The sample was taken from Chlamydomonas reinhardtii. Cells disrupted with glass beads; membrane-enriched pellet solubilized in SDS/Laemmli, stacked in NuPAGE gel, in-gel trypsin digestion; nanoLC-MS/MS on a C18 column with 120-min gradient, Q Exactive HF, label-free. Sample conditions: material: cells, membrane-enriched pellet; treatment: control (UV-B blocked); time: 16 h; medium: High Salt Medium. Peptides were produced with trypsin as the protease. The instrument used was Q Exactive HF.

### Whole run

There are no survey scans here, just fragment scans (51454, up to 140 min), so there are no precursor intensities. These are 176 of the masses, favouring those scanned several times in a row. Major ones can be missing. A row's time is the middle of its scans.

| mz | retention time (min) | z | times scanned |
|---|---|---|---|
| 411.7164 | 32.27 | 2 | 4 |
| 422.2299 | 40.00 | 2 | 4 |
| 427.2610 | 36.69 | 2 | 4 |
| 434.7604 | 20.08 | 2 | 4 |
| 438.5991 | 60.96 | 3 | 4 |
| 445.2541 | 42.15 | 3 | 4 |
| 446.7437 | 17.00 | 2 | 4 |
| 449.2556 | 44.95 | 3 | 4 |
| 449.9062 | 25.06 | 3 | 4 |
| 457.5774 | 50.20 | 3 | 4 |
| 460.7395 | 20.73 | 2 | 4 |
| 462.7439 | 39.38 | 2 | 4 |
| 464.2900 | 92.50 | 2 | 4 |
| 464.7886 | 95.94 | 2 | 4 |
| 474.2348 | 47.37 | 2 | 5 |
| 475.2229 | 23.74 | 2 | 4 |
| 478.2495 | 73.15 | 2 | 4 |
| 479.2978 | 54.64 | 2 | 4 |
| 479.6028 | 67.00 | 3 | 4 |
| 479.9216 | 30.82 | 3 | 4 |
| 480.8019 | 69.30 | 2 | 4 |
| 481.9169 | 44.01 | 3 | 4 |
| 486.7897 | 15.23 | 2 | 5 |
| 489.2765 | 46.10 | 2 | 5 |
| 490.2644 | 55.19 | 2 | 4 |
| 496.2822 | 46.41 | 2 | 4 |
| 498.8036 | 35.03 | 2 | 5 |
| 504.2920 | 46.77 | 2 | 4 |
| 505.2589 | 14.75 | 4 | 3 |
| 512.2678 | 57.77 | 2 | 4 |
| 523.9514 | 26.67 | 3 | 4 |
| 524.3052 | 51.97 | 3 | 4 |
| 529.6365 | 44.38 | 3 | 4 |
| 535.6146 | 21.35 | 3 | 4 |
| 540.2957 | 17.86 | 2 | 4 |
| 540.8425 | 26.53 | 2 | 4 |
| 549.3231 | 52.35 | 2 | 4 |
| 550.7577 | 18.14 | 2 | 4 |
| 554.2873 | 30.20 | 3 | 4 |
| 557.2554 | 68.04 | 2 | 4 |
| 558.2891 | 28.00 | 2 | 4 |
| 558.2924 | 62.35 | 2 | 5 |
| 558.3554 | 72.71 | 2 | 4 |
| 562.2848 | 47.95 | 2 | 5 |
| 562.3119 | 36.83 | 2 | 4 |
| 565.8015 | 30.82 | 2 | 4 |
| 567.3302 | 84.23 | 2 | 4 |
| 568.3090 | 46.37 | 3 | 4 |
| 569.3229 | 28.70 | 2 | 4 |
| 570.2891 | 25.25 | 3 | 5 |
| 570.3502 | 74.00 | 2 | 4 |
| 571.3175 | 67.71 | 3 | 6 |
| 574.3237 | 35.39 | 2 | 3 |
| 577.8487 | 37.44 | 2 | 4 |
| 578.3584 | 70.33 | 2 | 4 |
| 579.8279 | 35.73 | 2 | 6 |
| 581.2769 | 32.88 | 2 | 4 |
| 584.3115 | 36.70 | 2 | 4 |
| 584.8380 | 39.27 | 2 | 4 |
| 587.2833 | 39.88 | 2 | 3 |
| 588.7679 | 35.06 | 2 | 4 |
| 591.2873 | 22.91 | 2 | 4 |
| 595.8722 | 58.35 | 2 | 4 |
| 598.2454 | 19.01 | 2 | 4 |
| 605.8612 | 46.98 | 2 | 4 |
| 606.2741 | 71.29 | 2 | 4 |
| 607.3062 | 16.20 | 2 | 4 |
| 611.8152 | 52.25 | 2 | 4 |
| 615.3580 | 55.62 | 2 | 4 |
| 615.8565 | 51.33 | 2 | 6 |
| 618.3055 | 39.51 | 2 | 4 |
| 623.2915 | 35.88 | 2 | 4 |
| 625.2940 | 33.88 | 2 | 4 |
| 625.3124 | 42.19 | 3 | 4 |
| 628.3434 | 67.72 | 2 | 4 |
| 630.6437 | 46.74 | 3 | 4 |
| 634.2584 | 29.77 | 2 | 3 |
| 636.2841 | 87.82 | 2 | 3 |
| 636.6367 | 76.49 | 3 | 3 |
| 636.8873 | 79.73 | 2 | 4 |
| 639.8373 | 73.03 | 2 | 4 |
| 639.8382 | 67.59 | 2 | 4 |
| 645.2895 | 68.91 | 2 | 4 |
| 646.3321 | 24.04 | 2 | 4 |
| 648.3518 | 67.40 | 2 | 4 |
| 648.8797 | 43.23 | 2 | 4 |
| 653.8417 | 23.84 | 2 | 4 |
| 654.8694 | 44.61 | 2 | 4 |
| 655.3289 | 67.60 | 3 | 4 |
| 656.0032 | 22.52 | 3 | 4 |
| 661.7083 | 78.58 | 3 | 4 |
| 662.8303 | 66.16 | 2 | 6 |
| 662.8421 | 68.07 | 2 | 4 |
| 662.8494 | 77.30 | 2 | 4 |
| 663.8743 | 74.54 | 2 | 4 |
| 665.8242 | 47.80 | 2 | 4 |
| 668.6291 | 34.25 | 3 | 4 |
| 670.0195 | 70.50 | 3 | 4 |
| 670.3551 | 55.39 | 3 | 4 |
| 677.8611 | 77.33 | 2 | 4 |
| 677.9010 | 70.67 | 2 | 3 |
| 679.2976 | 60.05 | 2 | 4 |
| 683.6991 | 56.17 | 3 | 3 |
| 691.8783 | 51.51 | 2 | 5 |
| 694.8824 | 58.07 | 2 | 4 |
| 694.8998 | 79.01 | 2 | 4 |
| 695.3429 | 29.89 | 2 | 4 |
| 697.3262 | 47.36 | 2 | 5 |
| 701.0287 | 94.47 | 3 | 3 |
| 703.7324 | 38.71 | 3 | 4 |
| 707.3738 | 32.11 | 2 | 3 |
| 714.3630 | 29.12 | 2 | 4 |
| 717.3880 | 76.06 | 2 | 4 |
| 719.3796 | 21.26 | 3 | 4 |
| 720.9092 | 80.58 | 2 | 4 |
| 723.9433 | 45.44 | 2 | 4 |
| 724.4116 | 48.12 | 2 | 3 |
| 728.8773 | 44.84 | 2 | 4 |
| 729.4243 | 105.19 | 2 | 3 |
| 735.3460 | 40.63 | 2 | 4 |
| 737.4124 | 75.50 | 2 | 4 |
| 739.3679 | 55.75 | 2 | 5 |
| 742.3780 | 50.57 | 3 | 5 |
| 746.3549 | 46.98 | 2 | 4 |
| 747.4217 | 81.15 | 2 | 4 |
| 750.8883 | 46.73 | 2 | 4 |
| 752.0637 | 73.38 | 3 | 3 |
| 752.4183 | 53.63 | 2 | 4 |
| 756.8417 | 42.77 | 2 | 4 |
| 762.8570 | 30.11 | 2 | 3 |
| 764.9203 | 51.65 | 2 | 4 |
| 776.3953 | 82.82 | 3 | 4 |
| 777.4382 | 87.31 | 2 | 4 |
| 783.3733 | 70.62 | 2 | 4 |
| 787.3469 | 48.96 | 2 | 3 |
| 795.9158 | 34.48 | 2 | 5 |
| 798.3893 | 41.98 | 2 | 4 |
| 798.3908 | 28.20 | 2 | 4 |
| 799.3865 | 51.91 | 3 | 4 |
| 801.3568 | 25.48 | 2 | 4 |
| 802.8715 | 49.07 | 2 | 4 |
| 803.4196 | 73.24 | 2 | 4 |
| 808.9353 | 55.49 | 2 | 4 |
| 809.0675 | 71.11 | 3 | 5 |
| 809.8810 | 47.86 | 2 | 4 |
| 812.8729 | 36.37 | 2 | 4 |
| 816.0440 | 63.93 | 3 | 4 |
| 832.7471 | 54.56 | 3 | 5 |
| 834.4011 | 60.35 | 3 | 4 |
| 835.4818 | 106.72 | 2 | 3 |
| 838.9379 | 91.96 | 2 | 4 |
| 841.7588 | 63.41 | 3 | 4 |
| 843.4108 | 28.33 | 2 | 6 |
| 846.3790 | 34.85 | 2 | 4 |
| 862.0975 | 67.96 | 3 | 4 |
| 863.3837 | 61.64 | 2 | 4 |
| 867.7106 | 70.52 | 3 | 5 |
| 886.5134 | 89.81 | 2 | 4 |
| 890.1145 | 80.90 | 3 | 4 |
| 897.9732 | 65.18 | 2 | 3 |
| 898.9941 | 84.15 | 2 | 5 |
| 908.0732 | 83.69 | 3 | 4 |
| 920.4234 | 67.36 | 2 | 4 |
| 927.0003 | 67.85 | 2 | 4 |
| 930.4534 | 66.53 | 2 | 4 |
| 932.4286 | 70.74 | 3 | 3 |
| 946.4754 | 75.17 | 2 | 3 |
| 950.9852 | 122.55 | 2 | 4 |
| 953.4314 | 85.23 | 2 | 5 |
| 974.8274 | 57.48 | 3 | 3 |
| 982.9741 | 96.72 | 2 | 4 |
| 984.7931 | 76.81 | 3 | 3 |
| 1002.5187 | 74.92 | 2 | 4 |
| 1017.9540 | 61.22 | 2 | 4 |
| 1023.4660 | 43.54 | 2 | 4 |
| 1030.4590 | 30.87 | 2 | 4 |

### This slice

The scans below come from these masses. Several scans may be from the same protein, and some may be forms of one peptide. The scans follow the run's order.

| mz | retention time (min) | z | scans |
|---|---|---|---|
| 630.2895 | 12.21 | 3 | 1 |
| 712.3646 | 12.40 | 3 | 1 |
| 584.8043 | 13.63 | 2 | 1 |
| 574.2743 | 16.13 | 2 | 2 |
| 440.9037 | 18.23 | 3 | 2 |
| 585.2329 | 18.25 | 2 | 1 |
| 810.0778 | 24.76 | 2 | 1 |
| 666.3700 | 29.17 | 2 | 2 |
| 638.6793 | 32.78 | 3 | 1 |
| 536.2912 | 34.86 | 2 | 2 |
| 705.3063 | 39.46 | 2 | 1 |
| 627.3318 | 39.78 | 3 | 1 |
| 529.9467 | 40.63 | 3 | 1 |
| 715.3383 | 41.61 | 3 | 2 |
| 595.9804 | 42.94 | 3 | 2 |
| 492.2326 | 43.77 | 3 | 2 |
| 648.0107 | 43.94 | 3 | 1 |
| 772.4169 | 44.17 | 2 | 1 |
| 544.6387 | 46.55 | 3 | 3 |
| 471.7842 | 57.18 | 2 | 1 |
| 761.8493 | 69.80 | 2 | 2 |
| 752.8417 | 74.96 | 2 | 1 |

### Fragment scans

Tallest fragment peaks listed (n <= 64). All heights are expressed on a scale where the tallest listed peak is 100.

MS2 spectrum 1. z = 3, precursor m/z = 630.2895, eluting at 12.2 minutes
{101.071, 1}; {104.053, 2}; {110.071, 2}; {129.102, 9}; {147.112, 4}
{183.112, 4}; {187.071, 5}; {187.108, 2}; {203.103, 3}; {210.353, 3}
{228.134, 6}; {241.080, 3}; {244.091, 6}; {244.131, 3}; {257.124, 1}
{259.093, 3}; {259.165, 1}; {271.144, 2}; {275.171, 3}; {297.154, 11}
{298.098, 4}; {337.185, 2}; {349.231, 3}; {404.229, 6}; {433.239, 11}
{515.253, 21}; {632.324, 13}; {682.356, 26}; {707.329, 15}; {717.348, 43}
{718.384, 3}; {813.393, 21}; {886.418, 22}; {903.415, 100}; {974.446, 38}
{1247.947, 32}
Proposed peptides: {"GAVSVGGEEEAGEGEQQQK": "very likely"}
Protein: Uncharacterized protein (CHLRE_06g278169v5, A8J927)
Fragment assignments: 101.07 a2; 129.10 y1-H2O; 147.11 y1; 187.07 int GE; 187.11 int VS; 228.13 b3; 241.08 int EE-H2O; 244.09 int GGE; 257.12 int QQ; 259.09 int EE; 275.17 y2; 297.15 b4-H2O; 717.35 y6; 903.42 y8; 974.45 y9

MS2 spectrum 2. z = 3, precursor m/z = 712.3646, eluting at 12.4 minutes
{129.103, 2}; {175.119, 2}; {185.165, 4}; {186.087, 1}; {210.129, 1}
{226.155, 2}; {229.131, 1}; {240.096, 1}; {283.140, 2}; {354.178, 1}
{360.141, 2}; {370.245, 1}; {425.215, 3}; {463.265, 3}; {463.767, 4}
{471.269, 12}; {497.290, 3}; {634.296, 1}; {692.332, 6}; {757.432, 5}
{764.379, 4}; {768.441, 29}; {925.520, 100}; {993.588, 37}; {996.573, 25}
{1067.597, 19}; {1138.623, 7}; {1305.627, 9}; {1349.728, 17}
Proposed peptides: {"LVGGAASDDPNAAAPASAKPAAGR": "very likely"}
Protein: ABC transporter, multidrug resistance associated protein (CHLRE_03g174050v5, A0A2K3DX98)
Fragment assignments: 175.12 y1; 185.17 a2; 186.09 int NA; 226.16 int KP; 283.14 int PNA; 354.18 int PNAA; 425.22 int PNAAA; 463.27 y10++; 471.27 y5; 757.43 y8; 925.52 y10; 1067.60 y12; 1138.62 y13; 1349.73 y15

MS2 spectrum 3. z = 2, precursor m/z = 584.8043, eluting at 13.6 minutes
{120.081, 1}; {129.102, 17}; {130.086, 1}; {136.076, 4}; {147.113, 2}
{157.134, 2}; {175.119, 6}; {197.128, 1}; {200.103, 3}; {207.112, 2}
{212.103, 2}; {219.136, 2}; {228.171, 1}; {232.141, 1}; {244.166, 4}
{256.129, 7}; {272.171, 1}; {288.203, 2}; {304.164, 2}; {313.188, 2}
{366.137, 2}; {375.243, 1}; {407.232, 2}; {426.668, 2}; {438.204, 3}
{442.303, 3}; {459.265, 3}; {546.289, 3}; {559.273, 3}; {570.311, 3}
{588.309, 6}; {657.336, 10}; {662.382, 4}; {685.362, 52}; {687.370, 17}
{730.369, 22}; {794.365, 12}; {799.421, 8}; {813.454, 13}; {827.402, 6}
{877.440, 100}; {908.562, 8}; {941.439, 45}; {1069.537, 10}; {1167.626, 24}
Proposed peptides: {"VKFTM(ox)EEIR": "near certain"}
Protein: Elongation factor Tu, chloroplastic (CHLRE_12g516200v5, A8JHX9)
Fragment assignments: 120.08 immonium F; 175.12 y1; 228.17 b2; 288.20 y2; 375.24 b3; 459.27 b4-NH3; 546.29 y4; 730.37 y6-CH4SO; 794.37 y6; 877.44 y7-CH4SO; 941.44 y7; 1069.54 y8

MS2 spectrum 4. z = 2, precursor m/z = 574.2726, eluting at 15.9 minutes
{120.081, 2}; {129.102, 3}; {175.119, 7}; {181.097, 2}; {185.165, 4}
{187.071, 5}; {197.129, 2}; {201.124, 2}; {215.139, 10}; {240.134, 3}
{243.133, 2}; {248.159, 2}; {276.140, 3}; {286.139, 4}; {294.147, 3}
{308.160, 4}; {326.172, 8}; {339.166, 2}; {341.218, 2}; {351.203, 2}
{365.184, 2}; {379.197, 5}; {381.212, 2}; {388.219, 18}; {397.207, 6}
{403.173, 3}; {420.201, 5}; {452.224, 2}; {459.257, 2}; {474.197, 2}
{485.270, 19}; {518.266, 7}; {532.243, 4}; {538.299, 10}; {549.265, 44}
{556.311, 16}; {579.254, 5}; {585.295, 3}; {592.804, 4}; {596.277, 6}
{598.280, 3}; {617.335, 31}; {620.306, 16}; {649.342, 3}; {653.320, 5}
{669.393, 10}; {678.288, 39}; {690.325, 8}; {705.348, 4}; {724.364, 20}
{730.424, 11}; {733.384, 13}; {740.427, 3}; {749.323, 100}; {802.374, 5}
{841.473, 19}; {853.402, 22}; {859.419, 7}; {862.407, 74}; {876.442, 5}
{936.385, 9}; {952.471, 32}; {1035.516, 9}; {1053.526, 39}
Proposed peptides: {"EGVLAEENMR": "near certain"}
Protein: Elongation factor Tu, chloroplastic (CHLRE_12g516200v5, A8JHX9)
Fragment assignments: 175.12 y1; 187.07 b2; 286.14 b3; 341.22 int GVLA; 381.21 b4-H2O; 403.17 y3-NH3; 420.20 y3; 678.29 y5; 749.32 y6; 862.41 y7

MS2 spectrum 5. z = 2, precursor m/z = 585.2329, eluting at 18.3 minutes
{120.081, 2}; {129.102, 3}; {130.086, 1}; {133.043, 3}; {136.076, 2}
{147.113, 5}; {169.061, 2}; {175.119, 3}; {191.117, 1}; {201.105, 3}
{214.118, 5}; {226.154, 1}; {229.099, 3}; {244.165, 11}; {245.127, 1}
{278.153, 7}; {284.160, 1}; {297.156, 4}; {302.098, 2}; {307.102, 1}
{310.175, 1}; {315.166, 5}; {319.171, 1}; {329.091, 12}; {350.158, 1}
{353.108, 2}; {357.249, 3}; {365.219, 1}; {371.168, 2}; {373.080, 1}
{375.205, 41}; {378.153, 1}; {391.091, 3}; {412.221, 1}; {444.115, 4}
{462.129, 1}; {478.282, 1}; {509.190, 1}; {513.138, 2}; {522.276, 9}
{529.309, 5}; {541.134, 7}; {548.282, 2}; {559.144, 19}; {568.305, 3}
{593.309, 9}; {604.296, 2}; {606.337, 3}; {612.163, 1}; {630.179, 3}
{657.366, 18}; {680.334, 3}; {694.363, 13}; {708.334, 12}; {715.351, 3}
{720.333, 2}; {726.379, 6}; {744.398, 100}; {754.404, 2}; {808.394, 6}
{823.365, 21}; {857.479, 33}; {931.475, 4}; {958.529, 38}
Proposed peptides: {"EGC(cam)DDAFPMK": "near certain"}
Protein: Elongation factor Tu, chloroplastic (CHLRE_12g516200v5, A8JHX9)
Fragment assignments: 120.08 immonium F; 129.10 y1-H2O; 130.09 y1-NH3; 133.04 immonium C(cam); 147.11 y1; 169.06 b2-H2O; 278.15 y2; 297.16 y5++; 302.10 int DDA; 329.09 b3-H2O; 375.21 y3; 391.09 int C(cam)DD; 444.12 b4-H2O; 462.13 b4; 522.28 y4; 559.14 b5-H2O; 593.31 y5; 630.18 b6-H2O; 708.33 y6; 823.37 y7

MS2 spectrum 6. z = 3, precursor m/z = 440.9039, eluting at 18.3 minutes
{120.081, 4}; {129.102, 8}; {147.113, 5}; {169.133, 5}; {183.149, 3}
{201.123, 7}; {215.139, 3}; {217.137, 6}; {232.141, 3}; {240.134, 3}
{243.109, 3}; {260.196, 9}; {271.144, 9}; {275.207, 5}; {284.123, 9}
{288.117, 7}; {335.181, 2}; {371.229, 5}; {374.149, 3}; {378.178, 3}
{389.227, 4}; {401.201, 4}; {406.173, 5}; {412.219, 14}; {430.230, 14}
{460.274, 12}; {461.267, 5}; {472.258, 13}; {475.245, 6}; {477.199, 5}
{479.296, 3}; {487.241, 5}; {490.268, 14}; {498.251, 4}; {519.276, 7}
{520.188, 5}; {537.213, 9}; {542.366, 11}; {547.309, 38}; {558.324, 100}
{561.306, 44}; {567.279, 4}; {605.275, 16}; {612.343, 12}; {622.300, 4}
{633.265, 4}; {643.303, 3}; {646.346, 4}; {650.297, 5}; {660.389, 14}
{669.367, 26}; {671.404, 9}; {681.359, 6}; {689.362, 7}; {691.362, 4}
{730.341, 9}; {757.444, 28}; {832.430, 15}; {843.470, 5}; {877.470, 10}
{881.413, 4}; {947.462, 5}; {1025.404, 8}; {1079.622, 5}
Proposed peptides: {"IMGANYIPGEKK": "near certain"}
Protein: Elongation factor Tu, chloroplastic (CHLRE_12g516200v5, A8JHX9)
Fragment assignments: 129.10 y1-H2O; 147.11 y1; 217.14 a2; 243.11 int GAN; 275.21 y2; 284.12 int PGE; 374.15 int MGAN; 406.17 int GANY; 412.22 int PGEK; 461.27 y4; 558.32 y5; 622.30 a6; 633.27 b6-NH3; 650.30 b6; 671.40 y6

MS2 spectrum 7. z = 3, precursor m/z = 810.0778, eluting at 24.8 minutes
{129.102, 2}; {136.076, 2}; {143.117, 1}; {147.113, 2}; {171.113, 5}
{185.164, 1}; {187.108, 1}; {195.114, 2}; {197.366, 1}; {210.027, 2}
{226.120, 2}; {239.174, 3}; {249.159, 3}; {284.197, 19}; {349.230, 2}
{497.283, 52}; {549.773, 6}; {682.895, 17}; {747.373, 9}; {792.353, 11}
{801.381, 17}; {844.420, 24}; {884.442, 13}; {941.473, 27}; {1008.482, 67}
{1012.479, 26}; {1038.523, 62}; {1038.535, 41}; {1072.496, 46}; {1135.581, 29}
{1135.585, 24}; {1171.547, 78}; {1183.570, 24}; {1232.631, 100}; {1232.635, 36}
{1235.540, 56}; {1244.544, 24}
Proposed peptides: {"GDGHTVTSVSALAPPPPPAASSGAGAR": "very likely"}
Protein: Uncharacterized protein (CHLRE_10g461350v5, A0A2K3DBW7)
Fragment assignments: 747.37 y9; 844.42 y10; 941.47 y11; 1012.48 b11; 1038.54 y12; 1135.59 y13; 1232.64 y14

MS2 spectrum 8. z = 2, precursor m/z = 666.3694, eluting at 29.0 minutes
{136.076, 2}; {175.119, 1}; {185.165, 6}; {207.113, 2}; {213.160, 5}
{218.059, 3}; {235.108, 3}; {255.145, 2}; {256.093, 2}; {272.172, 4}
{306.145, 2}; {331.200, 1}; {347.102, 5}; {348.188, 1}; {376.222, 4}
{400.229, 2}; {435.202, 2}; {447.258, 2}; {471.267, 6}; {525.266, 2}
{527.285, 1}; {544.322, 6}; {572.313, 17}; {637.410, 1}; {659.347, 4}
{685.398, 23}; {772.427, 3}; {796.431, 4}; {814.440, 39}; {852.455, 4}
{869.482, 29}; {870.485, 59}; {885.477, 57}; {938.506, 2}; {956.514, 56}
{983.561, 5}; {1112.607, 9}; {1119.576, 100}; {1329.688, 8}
Proposed peptides: {"VIYAAELTAQPR": "near certain"}
Protein: Elongation factor Tu, chloroplastic (CHLRE_12g516200v5, A8JHX9)
Fragment assignments: 136.08 immonium Y; 175.12 y1; 185.17 a2; 207.11 int YA-CO; 213.16 b2; 235.11 int YA; 255.15 y2-NH3; 272.17 y2; 306.15 int YAA; 348.19 int IYA; 376.22 b3; 400.23 y3; 447.26 b4; 471.27 y4; 572.31 y5; 685.40 y6; 796.43 y7-H2O; 814.44 y7; 885.48 y8; 938.51 y9-H2O; 956.51 y9; 1119.58 y10
Probable second peptide in the scan: GC(cam)ELPLDQAVAR, 2+, precursor 664.83. Ions: 218.06 b2; 347.10 b3; 544.32 y5; 659.35 y6; 772.43 y7; 869.48 y8

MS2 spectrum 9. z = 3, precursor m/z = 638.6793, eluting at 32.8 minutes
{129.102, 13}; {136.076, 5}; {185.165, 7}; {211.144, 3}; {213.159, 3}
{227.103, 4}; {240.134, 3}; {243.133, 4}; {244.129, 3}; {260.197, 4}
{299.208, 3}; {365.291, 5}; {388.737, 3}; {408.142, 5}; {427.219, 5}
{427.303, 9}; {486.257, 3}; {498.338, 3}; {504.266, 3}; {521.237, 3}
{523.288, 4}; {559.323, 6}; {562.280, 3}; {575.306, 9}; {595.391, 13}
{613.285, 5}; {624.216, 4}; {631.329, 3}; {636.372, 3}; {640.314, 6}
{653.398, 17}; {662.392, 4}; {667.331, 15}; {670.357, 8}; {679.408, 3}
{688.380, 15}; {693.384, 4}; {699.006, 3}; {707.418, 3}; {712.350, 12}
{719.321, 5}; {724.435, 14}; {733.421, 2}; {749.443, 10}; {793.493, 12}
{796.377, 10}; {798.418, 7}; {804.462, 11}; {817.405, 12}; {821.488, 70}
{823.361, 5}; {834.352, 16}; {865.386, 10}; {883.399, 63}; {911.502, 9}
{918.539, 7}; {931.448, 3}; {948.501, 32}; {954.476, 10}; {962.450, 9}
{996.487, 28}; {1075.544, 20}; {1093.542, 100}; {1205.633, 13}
Proposed peptides: {"KGLKPEPAPLSEYEDKL": "near certain"}
Protein: Elongation factor Tu, chloroplastic (CHLRE_12g516200v5, A8JHX9)
Fragment assignments: 136.08 immonium Y; 211.14 int PL; 227.10 int PE; 244.13 int DK; 260.20 y2; 299.21 b3; 408.14 int YED; 427.22 int PLSE; 427.30 b4; 486.26 y4-H2O; 504.27 y4; 636.37 b6-NH3; 653.40 b6; 667.33 y5; 719.32 int PLSEYE; 733.42 b7-NH3; 793.49 a8; 796.38 y6; 804.46 b8-NH3; 821.49 b8; 865.39 y7-H2O; 883.40 y7; 918.54 b9; 996.49 y8; 1093.54 y9

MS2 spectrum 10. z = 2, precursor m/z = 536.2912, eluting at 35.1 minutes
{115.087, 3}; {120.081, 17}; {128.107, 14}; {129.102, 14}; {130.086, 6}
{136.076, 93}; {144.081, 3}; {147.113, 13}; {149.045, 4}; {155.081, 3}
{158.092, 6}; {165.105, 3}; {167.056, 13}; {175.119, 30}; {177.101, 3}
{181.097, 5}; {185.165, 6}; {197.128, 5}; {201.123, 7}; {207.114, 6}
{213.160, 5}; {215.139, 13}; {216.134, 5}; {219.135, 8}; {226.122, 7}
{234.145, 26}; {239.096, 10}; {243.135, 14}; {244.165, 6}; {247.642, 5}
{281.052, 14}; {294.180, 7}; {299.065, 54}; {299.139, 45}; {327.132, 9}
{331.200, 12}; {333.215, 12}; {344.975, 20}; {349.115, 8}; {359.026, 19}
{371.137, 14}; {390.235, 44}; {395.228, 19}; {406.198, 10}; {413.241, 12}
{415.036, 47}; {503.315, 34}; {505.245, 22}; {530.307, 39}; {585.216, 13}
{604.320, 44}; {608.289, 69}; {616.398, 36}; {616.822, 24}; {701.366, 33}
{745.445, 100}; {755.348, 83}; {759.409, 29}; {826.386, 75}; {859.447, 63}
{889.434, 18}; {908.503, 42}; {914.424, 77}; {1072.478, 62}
Proposed peptides: {"YYELLGVSK": "near certain"}
Protein: DnaJ-like protein (CHLRE_17g701500v5, A0A2K3CNY6)
Fragment assignments: 129.10 y1-H2O; 130.09 y1-NH3; 136.08 immonium Y; 147.11 y1; 216.13 y2-H2O; 234.15 y2; 299.14 a2; 327.13 b2; 333.22 y3; 390.24 y4; 406.20 int YEL; 413.24 int ELLG; 503.32 y5; 616.40 y6; 745.45 y7; 908.50 y8

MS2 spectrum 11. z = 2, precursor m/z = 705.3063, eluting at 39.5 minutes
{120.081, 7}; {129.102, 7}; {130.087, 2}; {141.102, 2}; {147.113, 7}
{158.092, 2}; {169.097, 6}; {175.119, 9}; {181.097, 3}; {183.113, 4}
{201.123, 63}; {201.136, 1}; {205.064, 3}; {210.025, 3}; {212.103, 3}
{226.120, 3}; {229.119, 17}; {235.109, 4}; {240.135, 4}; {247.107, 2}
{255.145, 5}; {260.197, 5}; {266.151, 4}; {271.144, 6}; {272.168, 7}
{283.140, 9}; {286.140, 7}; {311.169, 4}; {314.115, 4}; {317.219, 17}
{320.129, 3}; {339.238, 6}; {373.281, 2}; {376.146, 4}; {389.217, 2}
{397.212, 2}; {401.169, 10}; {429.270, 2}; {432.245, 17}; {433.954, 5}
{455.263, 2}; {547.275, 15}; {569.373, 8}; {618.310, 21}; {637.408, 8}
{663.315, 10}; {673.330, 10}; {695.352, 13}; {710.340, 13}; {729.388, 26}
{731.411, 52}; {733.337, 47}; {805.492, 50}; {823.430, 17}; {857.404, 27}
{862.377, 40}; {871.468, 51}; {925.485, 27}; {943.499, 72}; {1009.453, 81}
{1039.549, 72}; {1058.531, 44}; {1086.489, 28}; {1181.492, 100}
Proposed peptides: {"DLGDFEDADDGLK": "near certain"}
Protein: Photosystem II reaction center W protein, chloroplastic (psbW, Q9SPI9)
Fragment assignments: 120.08 immonium F; 129.10 y1-H2O; 130.09 y1-NH3; 147.11 y1; 201.12 a2; 229.12 b2; 260.20 y2; 286.14 b3; 317.22 y3; 401.17 b4; 432.25 y4; 547.28 y5; 618.31 y6; 733.34 y7; 862.38 y8; 1009.45 y9; 1181.49 y11
Probable second peptide in the scan: GAAPLKVPAPPAPAAAEASGIPR, 3+, precursor 703.73. Ions: 175.12 y1; 637.41 b7; 729.39 y7; 805.49 b9; 871.47 y9; 1039.55 y11

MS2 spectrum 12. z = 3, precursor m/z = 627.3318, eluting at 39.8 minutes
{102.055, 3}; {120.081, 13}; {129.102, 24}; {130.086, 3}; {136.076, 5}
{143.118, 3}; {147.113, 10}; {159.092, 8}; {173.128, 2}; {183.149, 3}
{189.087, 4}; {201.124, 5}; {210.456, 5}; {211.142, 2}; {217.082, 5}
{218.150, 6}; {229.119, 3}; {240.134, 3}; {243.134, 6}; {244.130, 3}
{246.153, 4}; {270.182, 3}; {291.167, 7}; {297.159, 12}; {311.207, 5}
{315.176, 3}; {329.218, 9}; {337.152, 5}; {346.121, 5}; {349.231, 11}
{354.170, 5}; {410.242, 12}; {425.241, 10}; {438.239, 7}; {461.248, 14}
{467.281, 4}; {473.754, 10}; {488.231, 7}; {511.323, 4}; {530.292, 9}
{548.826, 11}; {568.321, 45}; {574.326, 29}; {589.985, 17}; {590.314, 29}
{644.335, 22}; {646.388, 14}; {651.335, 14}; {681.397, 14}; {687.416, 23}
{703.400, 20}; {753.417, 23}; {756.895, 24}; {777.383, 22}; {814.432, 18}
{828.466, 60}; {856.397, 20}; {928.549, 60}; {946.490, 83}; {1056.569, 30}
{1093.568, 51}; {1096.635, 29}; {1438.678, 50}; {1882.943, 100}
Proposed peptides: {"SKILSEEFGWDKEIAK": "very likely"}
Protein: Elongation factor Tu, chloroplastic (CHLRE_12g516200v5, A8JHX9)
Fragment assignments: 102.06 immonium E; 120.08 immonium F; 129.10 y1-H2O; 130.09 y1-NH3; 147.11 y1; 159.09 immonium W; 201.12 y2-NH3; 218.15 y2; 311.21 b3-H2O; 329.22 b3; 473.75 y8++; 511.32 b5-H2O; 703.40 y6; 946.49 y8; 1093.57 y9; 1438.68 y12

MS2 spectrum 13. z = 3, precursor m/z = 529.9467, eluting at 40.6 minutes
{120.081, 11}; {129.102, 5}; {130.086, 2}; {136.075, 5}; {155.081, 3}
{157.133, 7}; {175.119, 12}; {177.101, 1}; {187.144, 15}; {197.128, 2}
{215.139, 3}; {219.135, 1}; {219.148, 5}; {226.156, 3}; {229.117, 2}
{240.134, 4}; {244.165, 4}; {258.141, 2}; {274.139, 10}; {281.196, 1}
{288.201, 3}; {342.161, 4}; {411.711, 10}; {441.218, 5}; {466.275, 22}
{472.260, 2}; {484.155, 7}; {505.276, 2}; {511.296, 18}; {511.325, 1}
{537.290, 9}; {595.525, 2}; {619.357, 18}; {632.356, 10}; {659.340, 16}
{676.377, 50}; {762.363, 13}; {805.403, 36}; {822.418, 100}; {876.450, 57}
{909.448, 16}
Proposed peptides: {"TIFVTGFPANVHER": "very likely"}
Protein: RRM domain-containing protein (CHLRE_15g643703v5, A0A2K3CX03)
Fragment assignments: 120.08 immonium F; 175.12 y1; 187.14 a2; 197.13 b2-H2O; 215.14 b2; 411.71 y7++; 441.22 y3; 805.40 y7-NH3; 822.42 y7

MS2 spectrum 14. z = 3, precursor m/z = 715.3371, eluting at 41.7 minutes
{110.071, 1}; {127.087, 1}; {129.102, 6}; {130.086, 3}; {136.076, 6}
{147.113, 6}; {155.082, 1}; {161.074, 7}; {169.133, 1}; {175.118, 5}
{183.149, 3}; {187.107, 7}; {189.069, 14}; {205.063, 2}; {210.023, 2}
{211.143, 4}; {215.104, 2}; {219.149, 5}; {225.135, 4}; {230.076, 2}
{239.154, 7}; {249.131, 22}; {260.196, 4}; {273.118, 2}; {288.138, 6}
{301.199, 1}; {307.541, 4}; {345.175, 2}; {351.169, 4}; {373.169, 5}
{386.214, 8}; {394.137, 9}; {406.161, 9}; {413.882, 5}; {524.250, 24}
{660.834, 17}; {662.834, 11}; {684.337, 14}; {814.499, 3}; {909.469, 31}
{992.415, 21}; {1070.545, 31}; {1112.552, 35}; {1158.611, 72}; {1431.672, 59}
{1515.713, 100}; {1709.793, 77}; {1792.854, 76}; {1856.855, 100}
Proposed peptides: {"GMVFEEMQRPGTPM(ox)YNIK": "very likely"}
Protein: Elongation factor Tu, chloroplastic (CHLRE_12g516200v5, A8JHX9)
Fragment assignments: 129.10 y1-H2O; 130.09 y1-NH3; 136.08 immonium Y; 147.11 y1; 161.07 a2; 189.07 b2; 260.20 y2; 288.14 b3; 406.16 int FEE; 660.83 y11++; 684.34 y5; 1709.79 y14; 1792.85 y15-CH4SO; 1856.86 y15

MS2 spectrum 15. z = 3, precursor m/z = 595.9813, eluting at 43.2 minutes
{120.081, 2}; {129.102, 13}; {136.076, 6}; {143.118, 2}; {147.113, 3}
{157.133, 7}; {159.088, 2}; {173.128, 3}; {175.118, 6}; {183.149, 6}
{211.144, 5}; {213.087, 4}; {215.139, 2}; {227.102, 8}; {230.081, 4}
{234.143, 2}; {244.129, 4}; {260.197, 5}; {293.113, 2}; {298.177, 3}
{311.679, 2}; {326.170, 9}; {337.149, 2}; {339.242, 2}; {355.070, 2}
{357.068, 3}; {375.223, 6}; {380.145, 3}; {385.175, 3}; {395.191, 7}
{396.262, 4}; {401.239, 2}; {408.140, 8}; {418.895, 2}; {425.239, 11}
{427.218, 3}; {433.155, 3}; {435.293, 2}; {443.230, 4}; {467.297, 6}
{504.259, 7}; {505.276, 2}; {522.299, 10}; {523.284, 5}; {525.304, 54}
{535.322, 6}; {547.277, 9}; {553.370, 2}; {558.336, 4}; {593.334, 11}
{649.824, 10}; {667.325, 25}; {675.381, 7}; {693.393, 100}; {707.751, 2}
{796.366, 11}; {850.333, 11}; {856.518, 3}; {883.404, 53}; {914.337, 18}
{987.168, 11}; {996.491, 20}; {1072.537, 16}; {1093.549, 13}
Against scan 9, the neutral mass is about 128.09 Da lighter. Recurring here: scan 9's y2, y4, y5, y6, y7, y8 and y9. Shifted by that mass: that scan's b6 to 525.30 (b5 here), b8 to 693.39 (b7 here).
Proposed peptides: {"GLKPEPAPLSEYEDKL": "near certain"}
Protein: Elongation factor Tu, chloroplastic (CHLRE_12g516200v5, A8JHX9)
Fragment assignments: 136.08 immonium Y; 143.12 a2; 183.15 int PL-CO; 211.14 int PL; 227.10 int PE; 244.13 int DK; 260.20 y2; 293.11 int EY; 298.18 int PLS; 311.68 b6++; 339.24 int LKP; 375.22 y3; 380.15 int SEY; 395.19 int PEPA; 396.26 b4; 408.14 int YED; 427.22 int PLSE; 504.26 y4; 525.30 b5; 547.28 y9++; 667.33 y5; 675.38 b7-H2O; 693.39 b7; 796.37 y6; 883.40 y7; 996.49 y8; 1093.55 y9

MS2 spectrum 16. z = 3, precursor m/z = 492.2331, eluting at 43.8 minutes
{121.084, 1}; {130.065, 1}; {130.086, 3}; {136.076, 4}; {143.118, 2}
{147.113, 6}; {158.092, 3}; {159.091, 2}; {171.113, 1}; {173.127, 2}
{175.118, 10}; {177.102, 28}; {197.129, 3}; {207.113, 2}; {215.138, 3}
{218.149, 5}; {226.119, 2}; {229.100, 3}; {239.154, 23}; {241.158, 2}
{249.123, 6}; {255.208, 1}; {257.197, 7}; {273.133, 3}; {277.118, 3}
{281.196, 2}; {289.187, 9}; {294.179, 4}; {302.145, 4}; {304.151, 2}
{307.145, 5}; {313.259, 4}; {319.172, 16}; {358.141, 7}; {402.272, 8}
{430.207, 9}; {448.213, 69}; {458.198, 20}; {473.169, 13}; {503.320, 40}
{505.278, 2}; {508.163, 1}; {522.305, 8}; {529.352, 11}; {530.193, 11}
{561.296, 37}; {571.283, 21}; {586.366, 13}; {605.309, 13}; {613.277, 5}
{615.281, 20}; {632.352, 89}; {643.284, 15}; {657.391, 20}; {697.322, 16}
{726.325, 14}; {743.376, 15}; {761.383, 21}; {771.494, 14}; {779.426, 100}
Proposed peptides: {"PMEDGLAEAIESGR": "near certain"}
Protein: Elongation factor Tu, chloroplastic (CHLRE_12g516200v5, A8JHX9)
Fragment assignments: 158.09 y1-NH3; 175.12 y1; 229.10 b2; 302.15 y3-NH3; 319.17 y3; 358.14 b3; 430.21 y4-H2O; 448.21 y4; 473.17 b4; 530.19 b5; 561.30 y5; 615.28 y12-NH3++; 743.38 y7-H2O; 761.38 y7

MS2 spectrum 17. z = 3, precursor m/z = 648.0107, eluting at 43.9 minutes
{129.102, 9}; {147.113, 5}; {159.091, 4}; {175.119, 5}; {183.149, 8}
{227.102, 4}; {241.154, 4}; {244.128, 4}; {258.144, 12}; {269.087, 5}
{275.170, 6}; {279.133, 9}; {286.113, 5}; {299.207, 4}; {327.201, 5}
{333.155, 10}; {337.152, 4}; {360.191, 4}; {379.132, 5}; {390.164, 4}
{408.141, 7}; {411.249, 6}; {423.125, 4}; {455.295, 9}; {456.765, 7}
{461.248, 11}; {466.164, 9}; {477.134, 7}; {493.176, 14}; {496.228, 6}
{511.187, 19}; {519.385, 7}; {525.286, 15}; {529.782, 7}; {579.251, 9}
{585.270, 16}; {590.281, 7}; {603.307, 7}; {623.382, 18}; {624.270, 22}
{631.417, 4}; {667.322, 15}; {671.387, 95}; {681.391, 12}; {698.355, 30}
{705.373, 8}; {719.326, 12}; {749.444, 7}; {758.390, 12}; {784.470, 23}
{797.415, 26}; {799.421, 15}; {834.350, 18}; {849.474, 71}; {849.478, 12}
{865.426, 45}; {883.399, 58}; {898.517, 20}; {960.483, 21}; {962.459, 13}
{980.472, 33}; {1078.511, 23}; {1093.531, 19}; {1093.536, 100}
Proposed peptides: {"(fo)-KGLKPEPAPLSEYEDKL": "long shot", "K(fo)GLKPEPAPLSEYEDKL": "long shot"}
Protein: Elongation factor Tu, chloroplastic (CHLRE_12g516200v5, A8JHX9), if the peptide is right
Fragment assignments for the leading candidate: 129.10 a1; 299.21 a3; 327.20 b3; 455.30 b4; 590.28 int PLSEY; 667.32 y5; 681.39 b6; 849.48 b8; 883.40 y7; 1093.54 y9

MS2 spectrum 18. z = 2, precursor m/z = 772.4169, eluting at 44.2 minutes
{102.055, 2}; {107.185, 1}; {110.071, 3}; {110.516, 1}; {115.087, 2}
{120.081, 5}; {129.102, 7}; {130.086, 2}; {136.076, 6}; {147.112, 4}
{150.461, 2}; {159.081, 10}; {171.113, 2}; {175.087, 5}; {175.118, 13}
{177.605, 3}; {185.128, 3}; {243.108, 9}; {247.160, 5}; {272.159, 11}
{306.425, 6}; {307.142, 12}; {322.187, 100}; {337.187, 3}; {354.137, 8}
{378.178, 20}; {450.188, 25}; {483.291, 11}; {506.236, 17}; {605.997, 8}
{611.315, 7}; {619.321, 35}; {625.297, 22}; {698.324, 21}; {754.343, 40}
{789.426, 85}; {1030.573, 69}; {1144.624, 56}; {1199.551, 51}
Proposed peptides: {"SALQNQLAVLQAC(cam)K": "near certain"}
Protein: Uncharacterized protein (CHLRE_06g278169v5, A8J927)
Fragment assignments: 129.10 y1-H2O; 130.09 y1-NH3; 147.11 y1; 171.11 int AV; 185.13 int AL; 243.11 int QN; 272.16 b3; 307.14 y2; 378.18 y3; 506.24 y4; 619.32 y5; 625.30 b6-NH3; 789.43 y7; 1030.57 y9

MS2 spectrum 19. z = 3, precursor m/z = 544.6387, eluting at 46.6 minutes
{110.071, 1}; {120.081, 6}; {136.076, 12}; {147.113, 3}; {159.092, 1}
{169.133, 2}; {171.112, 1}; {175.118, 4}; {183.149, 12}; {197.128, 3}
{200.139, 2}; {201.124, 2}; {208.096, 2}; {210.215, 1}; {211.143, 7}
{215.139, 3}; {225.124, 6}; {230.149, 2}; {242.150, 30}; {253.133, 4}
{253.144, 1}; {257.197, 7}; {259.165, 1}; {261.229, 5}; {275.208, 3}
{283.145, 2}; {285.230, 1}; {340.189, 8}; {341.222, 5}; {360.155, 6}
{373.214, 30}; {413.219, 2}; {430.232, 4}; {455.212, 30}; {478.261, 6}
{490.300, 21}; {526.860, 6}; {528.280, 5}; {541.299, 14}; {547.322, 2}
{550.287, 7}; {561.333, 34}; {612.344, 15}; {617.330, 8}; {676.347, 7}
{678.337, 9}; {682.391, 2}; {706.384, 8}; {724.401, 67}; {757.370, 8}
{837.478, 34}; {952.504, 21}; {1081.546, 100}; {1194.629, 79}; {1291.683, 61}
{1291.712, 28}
Proposed peptides: {"LQVPLEDLYAGGTKK": "near certain"}
Protein: DnaJ-like protein (CHLRE_17g701500v5, A0A2K3CNY6)
Fragment assignments: 136.08 immonium Y; 147.11 y1; 169.13 int VP-CO; 183.15 int PL-CO; 197.13 int VP; 211.14 int PL; 225.12 b2-NH3; 230.15 int TK; 242.15 b2; 257.20 y2-H2O; 275.21 y2; 341.22 b3; 455.21 int PLED; 490.30 y5; 561.33 y6; 706.38 y7-H2O; 724.40 y7; 837.48 y8; 952.50 y9; 1081.55 y10; 1194.63 y11; 1291.68 y12

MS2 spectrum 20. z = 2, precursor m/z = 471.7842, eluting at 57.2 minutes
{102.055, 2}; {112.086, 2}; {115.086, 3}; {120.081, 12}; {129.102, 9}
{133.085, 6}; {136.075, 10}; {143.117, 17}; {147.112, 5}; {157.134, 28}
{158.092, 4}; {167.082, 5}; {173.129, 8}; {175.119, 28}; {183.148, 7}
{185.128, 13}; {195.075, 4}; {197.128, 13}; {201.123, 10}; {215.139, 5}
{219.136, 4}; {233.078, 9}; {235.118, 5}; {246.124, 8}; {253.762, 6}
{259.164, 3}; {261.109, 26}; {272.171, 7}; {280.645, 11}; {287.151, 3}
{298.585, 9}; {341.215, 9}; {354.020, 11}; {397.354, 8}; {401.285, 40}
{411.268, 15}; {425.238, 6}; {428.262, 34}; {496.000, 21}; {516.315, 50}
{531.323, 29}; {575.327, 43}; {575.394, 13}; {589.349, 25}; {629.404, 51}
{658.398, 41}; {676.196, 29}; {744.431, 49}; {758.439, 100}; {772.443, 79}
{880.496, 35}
Proposed peptides: {"ALELDLLR": "very likely"}
Protein: Uncharacterized protein (CHLRE_10g461350v5, A0A2K3DBW7)
Fragment assignments: 102.06 immonium E; 112.09 immonium R-NH3; 157.13 a2; 158.09 y1-NH3; 175.12 y1; 185.13 b2; 401.29 y3; 516.32 y4; 629.40 y5; 758.44 y6

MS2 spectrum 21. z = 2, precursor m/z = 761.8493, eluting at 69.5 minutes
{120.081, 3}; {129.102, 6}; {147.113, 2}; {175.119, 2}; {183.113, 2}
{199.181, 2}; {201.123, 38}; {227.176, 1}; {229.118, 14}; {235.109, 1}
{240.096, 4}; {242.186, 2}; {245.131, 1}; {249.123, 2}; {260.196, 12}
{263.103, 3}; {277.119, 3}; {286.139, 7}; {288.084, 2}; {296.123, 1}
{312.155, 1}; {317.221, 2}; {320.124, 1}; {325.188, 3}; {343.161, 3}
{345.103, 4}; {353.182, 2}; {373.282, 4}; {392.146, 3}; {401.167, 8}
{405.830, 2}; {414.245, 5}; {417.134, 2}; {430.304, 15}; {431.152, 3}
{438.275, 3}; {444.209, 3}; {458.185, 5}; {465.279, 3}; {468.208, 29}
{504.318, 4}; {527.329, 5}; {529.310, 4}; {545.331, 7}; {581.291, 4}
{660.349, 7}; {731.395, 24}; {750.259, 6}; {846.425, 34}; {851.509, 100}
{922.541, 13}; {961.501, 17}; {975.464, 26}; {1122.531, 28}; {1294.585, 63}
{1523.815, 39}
Against scan 11, the neutral mass is about 113.09 Da heavier. The peaks in common include scan 11's b2, b3 and b4. Moved by the same mass: that scan's y1 to 260.20 (y2 here), y2 to 373.28 (y3 here), y3 to 430.30 (y4 here), y4 to 545.33 (y5 here), y5 to 660.35 (y6 here).
Proposed peptides: {"DLGDFEDADDGLKL": "near certain"}
Protein: Photosystem II reaction center W protein, chloroplastic (psbW, Q9SPI9)
Fragment assignments: 120.08 immonium F; 201.12 a2; 229.12 b2; 235.11 int DF-CO; 242.19 y2-H2O; 249.12 int FE-CO; 260.20 y2; 263.10 int DF; 277.12 int FE; 286.14 b3; 288.08 int DDG; 320.12 int GDF; 373.28 y3; 392.15 int DFE; 401.17 b4; 430.30 y4; 545.33 y5; 660.35 y6; 731.40 y7; 846.43 y8; 975.46 y9; 1122.53 y10; 1294.59 y12

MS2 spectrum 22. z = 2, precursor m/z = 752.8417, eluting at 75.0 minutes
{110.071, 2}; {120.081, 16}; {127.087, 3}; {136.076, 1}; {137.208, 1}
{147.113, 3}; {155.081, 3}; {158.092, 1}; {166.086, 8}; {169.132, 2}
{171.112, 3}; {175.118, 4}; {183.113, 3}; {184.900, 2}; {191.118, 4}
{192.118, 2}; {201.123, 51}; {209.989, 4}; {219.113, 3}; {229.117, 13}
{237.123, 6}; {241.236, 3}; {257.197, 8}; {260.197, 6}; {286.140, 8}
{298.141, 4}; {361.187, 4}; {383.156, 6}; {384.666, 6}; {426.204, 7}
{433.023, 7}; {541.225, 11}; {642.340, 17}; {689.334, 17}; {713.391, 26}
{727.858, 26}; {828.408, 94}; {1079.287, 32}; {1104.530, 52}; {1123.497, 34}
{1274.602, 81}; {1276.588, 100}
Proposed peptides: {"DLGDFEDAD(-h2o)DGLKL": "toss-up", "DLGDFEDADD(-h2o)GLKL": "toss-up"}
Protein: Photosystem II reaction center W protein, chloroplastic (psbW, Q9SPI9)
Fragment assignments for the leading candidate: 120.08 immonium F; 171.11 int LG; 201.12 a2; 229.12 b2; 260.20 y2; 286.14 b3; 383.16 b4-H2O; 642.34 y6; 713.39 y7; 828.41 y8; 1104.53 y10; 1276.59 y12

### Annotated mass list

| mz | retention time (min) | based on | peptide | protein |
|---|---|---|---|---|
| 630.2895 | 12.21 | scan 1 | GAVSVGGEEEAGEGEQQQK | Uncharacterized protein (A8J927) |
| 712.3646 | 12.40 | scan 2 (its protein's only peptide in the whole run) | LVGGAASDDPNAAAPASAKPAAGR | ABC transporter, multidrug resistance associated protein (A0A2K3DX98) (rests on one peptide) |
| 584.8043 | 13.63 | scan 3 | VKFTM(ox)EEIR | Elongation factor Tu, chloroplastic (A8JHX9) |
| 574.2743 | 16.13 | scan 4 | EGVLAEENMR | Elongation factor Tu, chloroplastic (A8JHX9) |
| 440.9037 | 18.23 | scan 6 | IMGANYIPGEKK | Elongation factor Tu, chloroplastic (A8JHX9) |
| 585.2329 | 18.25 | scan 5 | EGC(cam)DDAFPMK | Elongation factor Tu, chloroplastic (A8JHX9) |
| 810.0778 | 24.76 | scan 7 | GDGHTVTSVSALAPPPPPAASSGAGAR | Uncharacterized protein (A0A2K3DBW7) |
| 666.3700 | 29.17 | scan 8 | VIYAAELTAQPR | Elongation factor Tu, chloroplastic (A8JHX9) |
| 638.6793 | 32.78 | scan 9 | KGLKPEPAPLSEYEDKL | Elongation factor Tu, chloroplastic (A8JHX9) |
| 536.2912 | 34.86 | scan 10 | YYELLGVSK | DnaJ-like protein (A0A2K3CNY6) |
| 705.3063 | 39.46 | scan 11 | DLGDFEDADDGLK | psbW |
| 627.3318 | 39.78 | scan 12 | SKILSEEFGWDKEIAK | Elongation factor Tu, chloroplastic (A8JHX9) |
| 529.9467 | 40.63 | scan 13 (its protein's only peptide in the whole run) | TIFVTGFPANVHER | RRM domain-containing protein (A0A2K3CX03) (rests on one peptide) |
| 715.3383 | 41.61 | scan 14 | GMVFEEMQRPGTPM(ox)YNIK | Elongation factor Tu, chloroplastic (A8JHX9) |
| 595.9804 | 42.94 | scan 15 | GLKPEPAPLSEYEDKL | Elongation factor Tu, chloroplastic (A8JHX9) |
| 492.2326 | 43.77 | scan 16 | PMEDGLAEAIESGR | Elongation factor Tu, chloroplastic (A8JHX9) |
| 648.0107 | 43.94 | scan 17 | (fo)-KGLKPEPAPLSEYEDKL (only a guess) | Elongation factor Tu, chloroplastic (A8JHX9), if the peptide is right |
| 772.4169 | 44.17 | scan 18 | SALQNQLAVLQAC(cam)K | Uncharacterized protein (A8J927) |
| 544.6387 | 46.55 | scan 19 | LQVPLEDLYAGGTKK | DnaJ-like protein (A0A2K3CNY6) |
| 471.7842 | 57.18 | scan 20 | ALELDLLR | Uncharacterized protein (A0A2K3DBW7) |
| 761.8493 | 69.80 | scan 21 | DLGDFEDADDGLKL | psbW |
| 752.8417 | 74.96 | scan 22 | DLGDFEDAD(-h2o)DGLKL (site uncertain) | psbW |

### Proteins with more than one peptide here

- Scans 1 and 18: 2 peptides of Uncharacterized protein (CHLRE_06g278169v5, A8J927). These scans cover residues 51-64 and 459-477 of its 505 residues.
- Scans 3, 4, 5, 6, 8, 9, 12, 14, 15 and 16: 10 peptides of Elongation factor Tu, chloroplastic (CHLRE_12g516200v5, A8JHX9). These scans cover residues 2-10, 413-424, 472-481, 595-608, 619-634, 676-685, 715-726, 755-772 and 829-845 of its 845 residues. Scan 17 may belong here too.
- Scans 7 and 20: 2 peptides of Uncharacterized protein (CHLRE_10g461350v5, A0A2K3DBW7). These scans cover residues 350-384 of its 411 residues.
- Scans 10 and 19: 2 peptides of DnaJ-like protein (CHLRE_17g701500v5, A0A2K3CNY6). These scans cover residues 40-48 and 149-163 of its 450 residues.
- Scans 11, 21 and 22: 2 peptides of Photosystem II reaction center W protein, chloroplastic (psbW, Q9SPI9). These scans cover residues 102-115 of its 115 residues.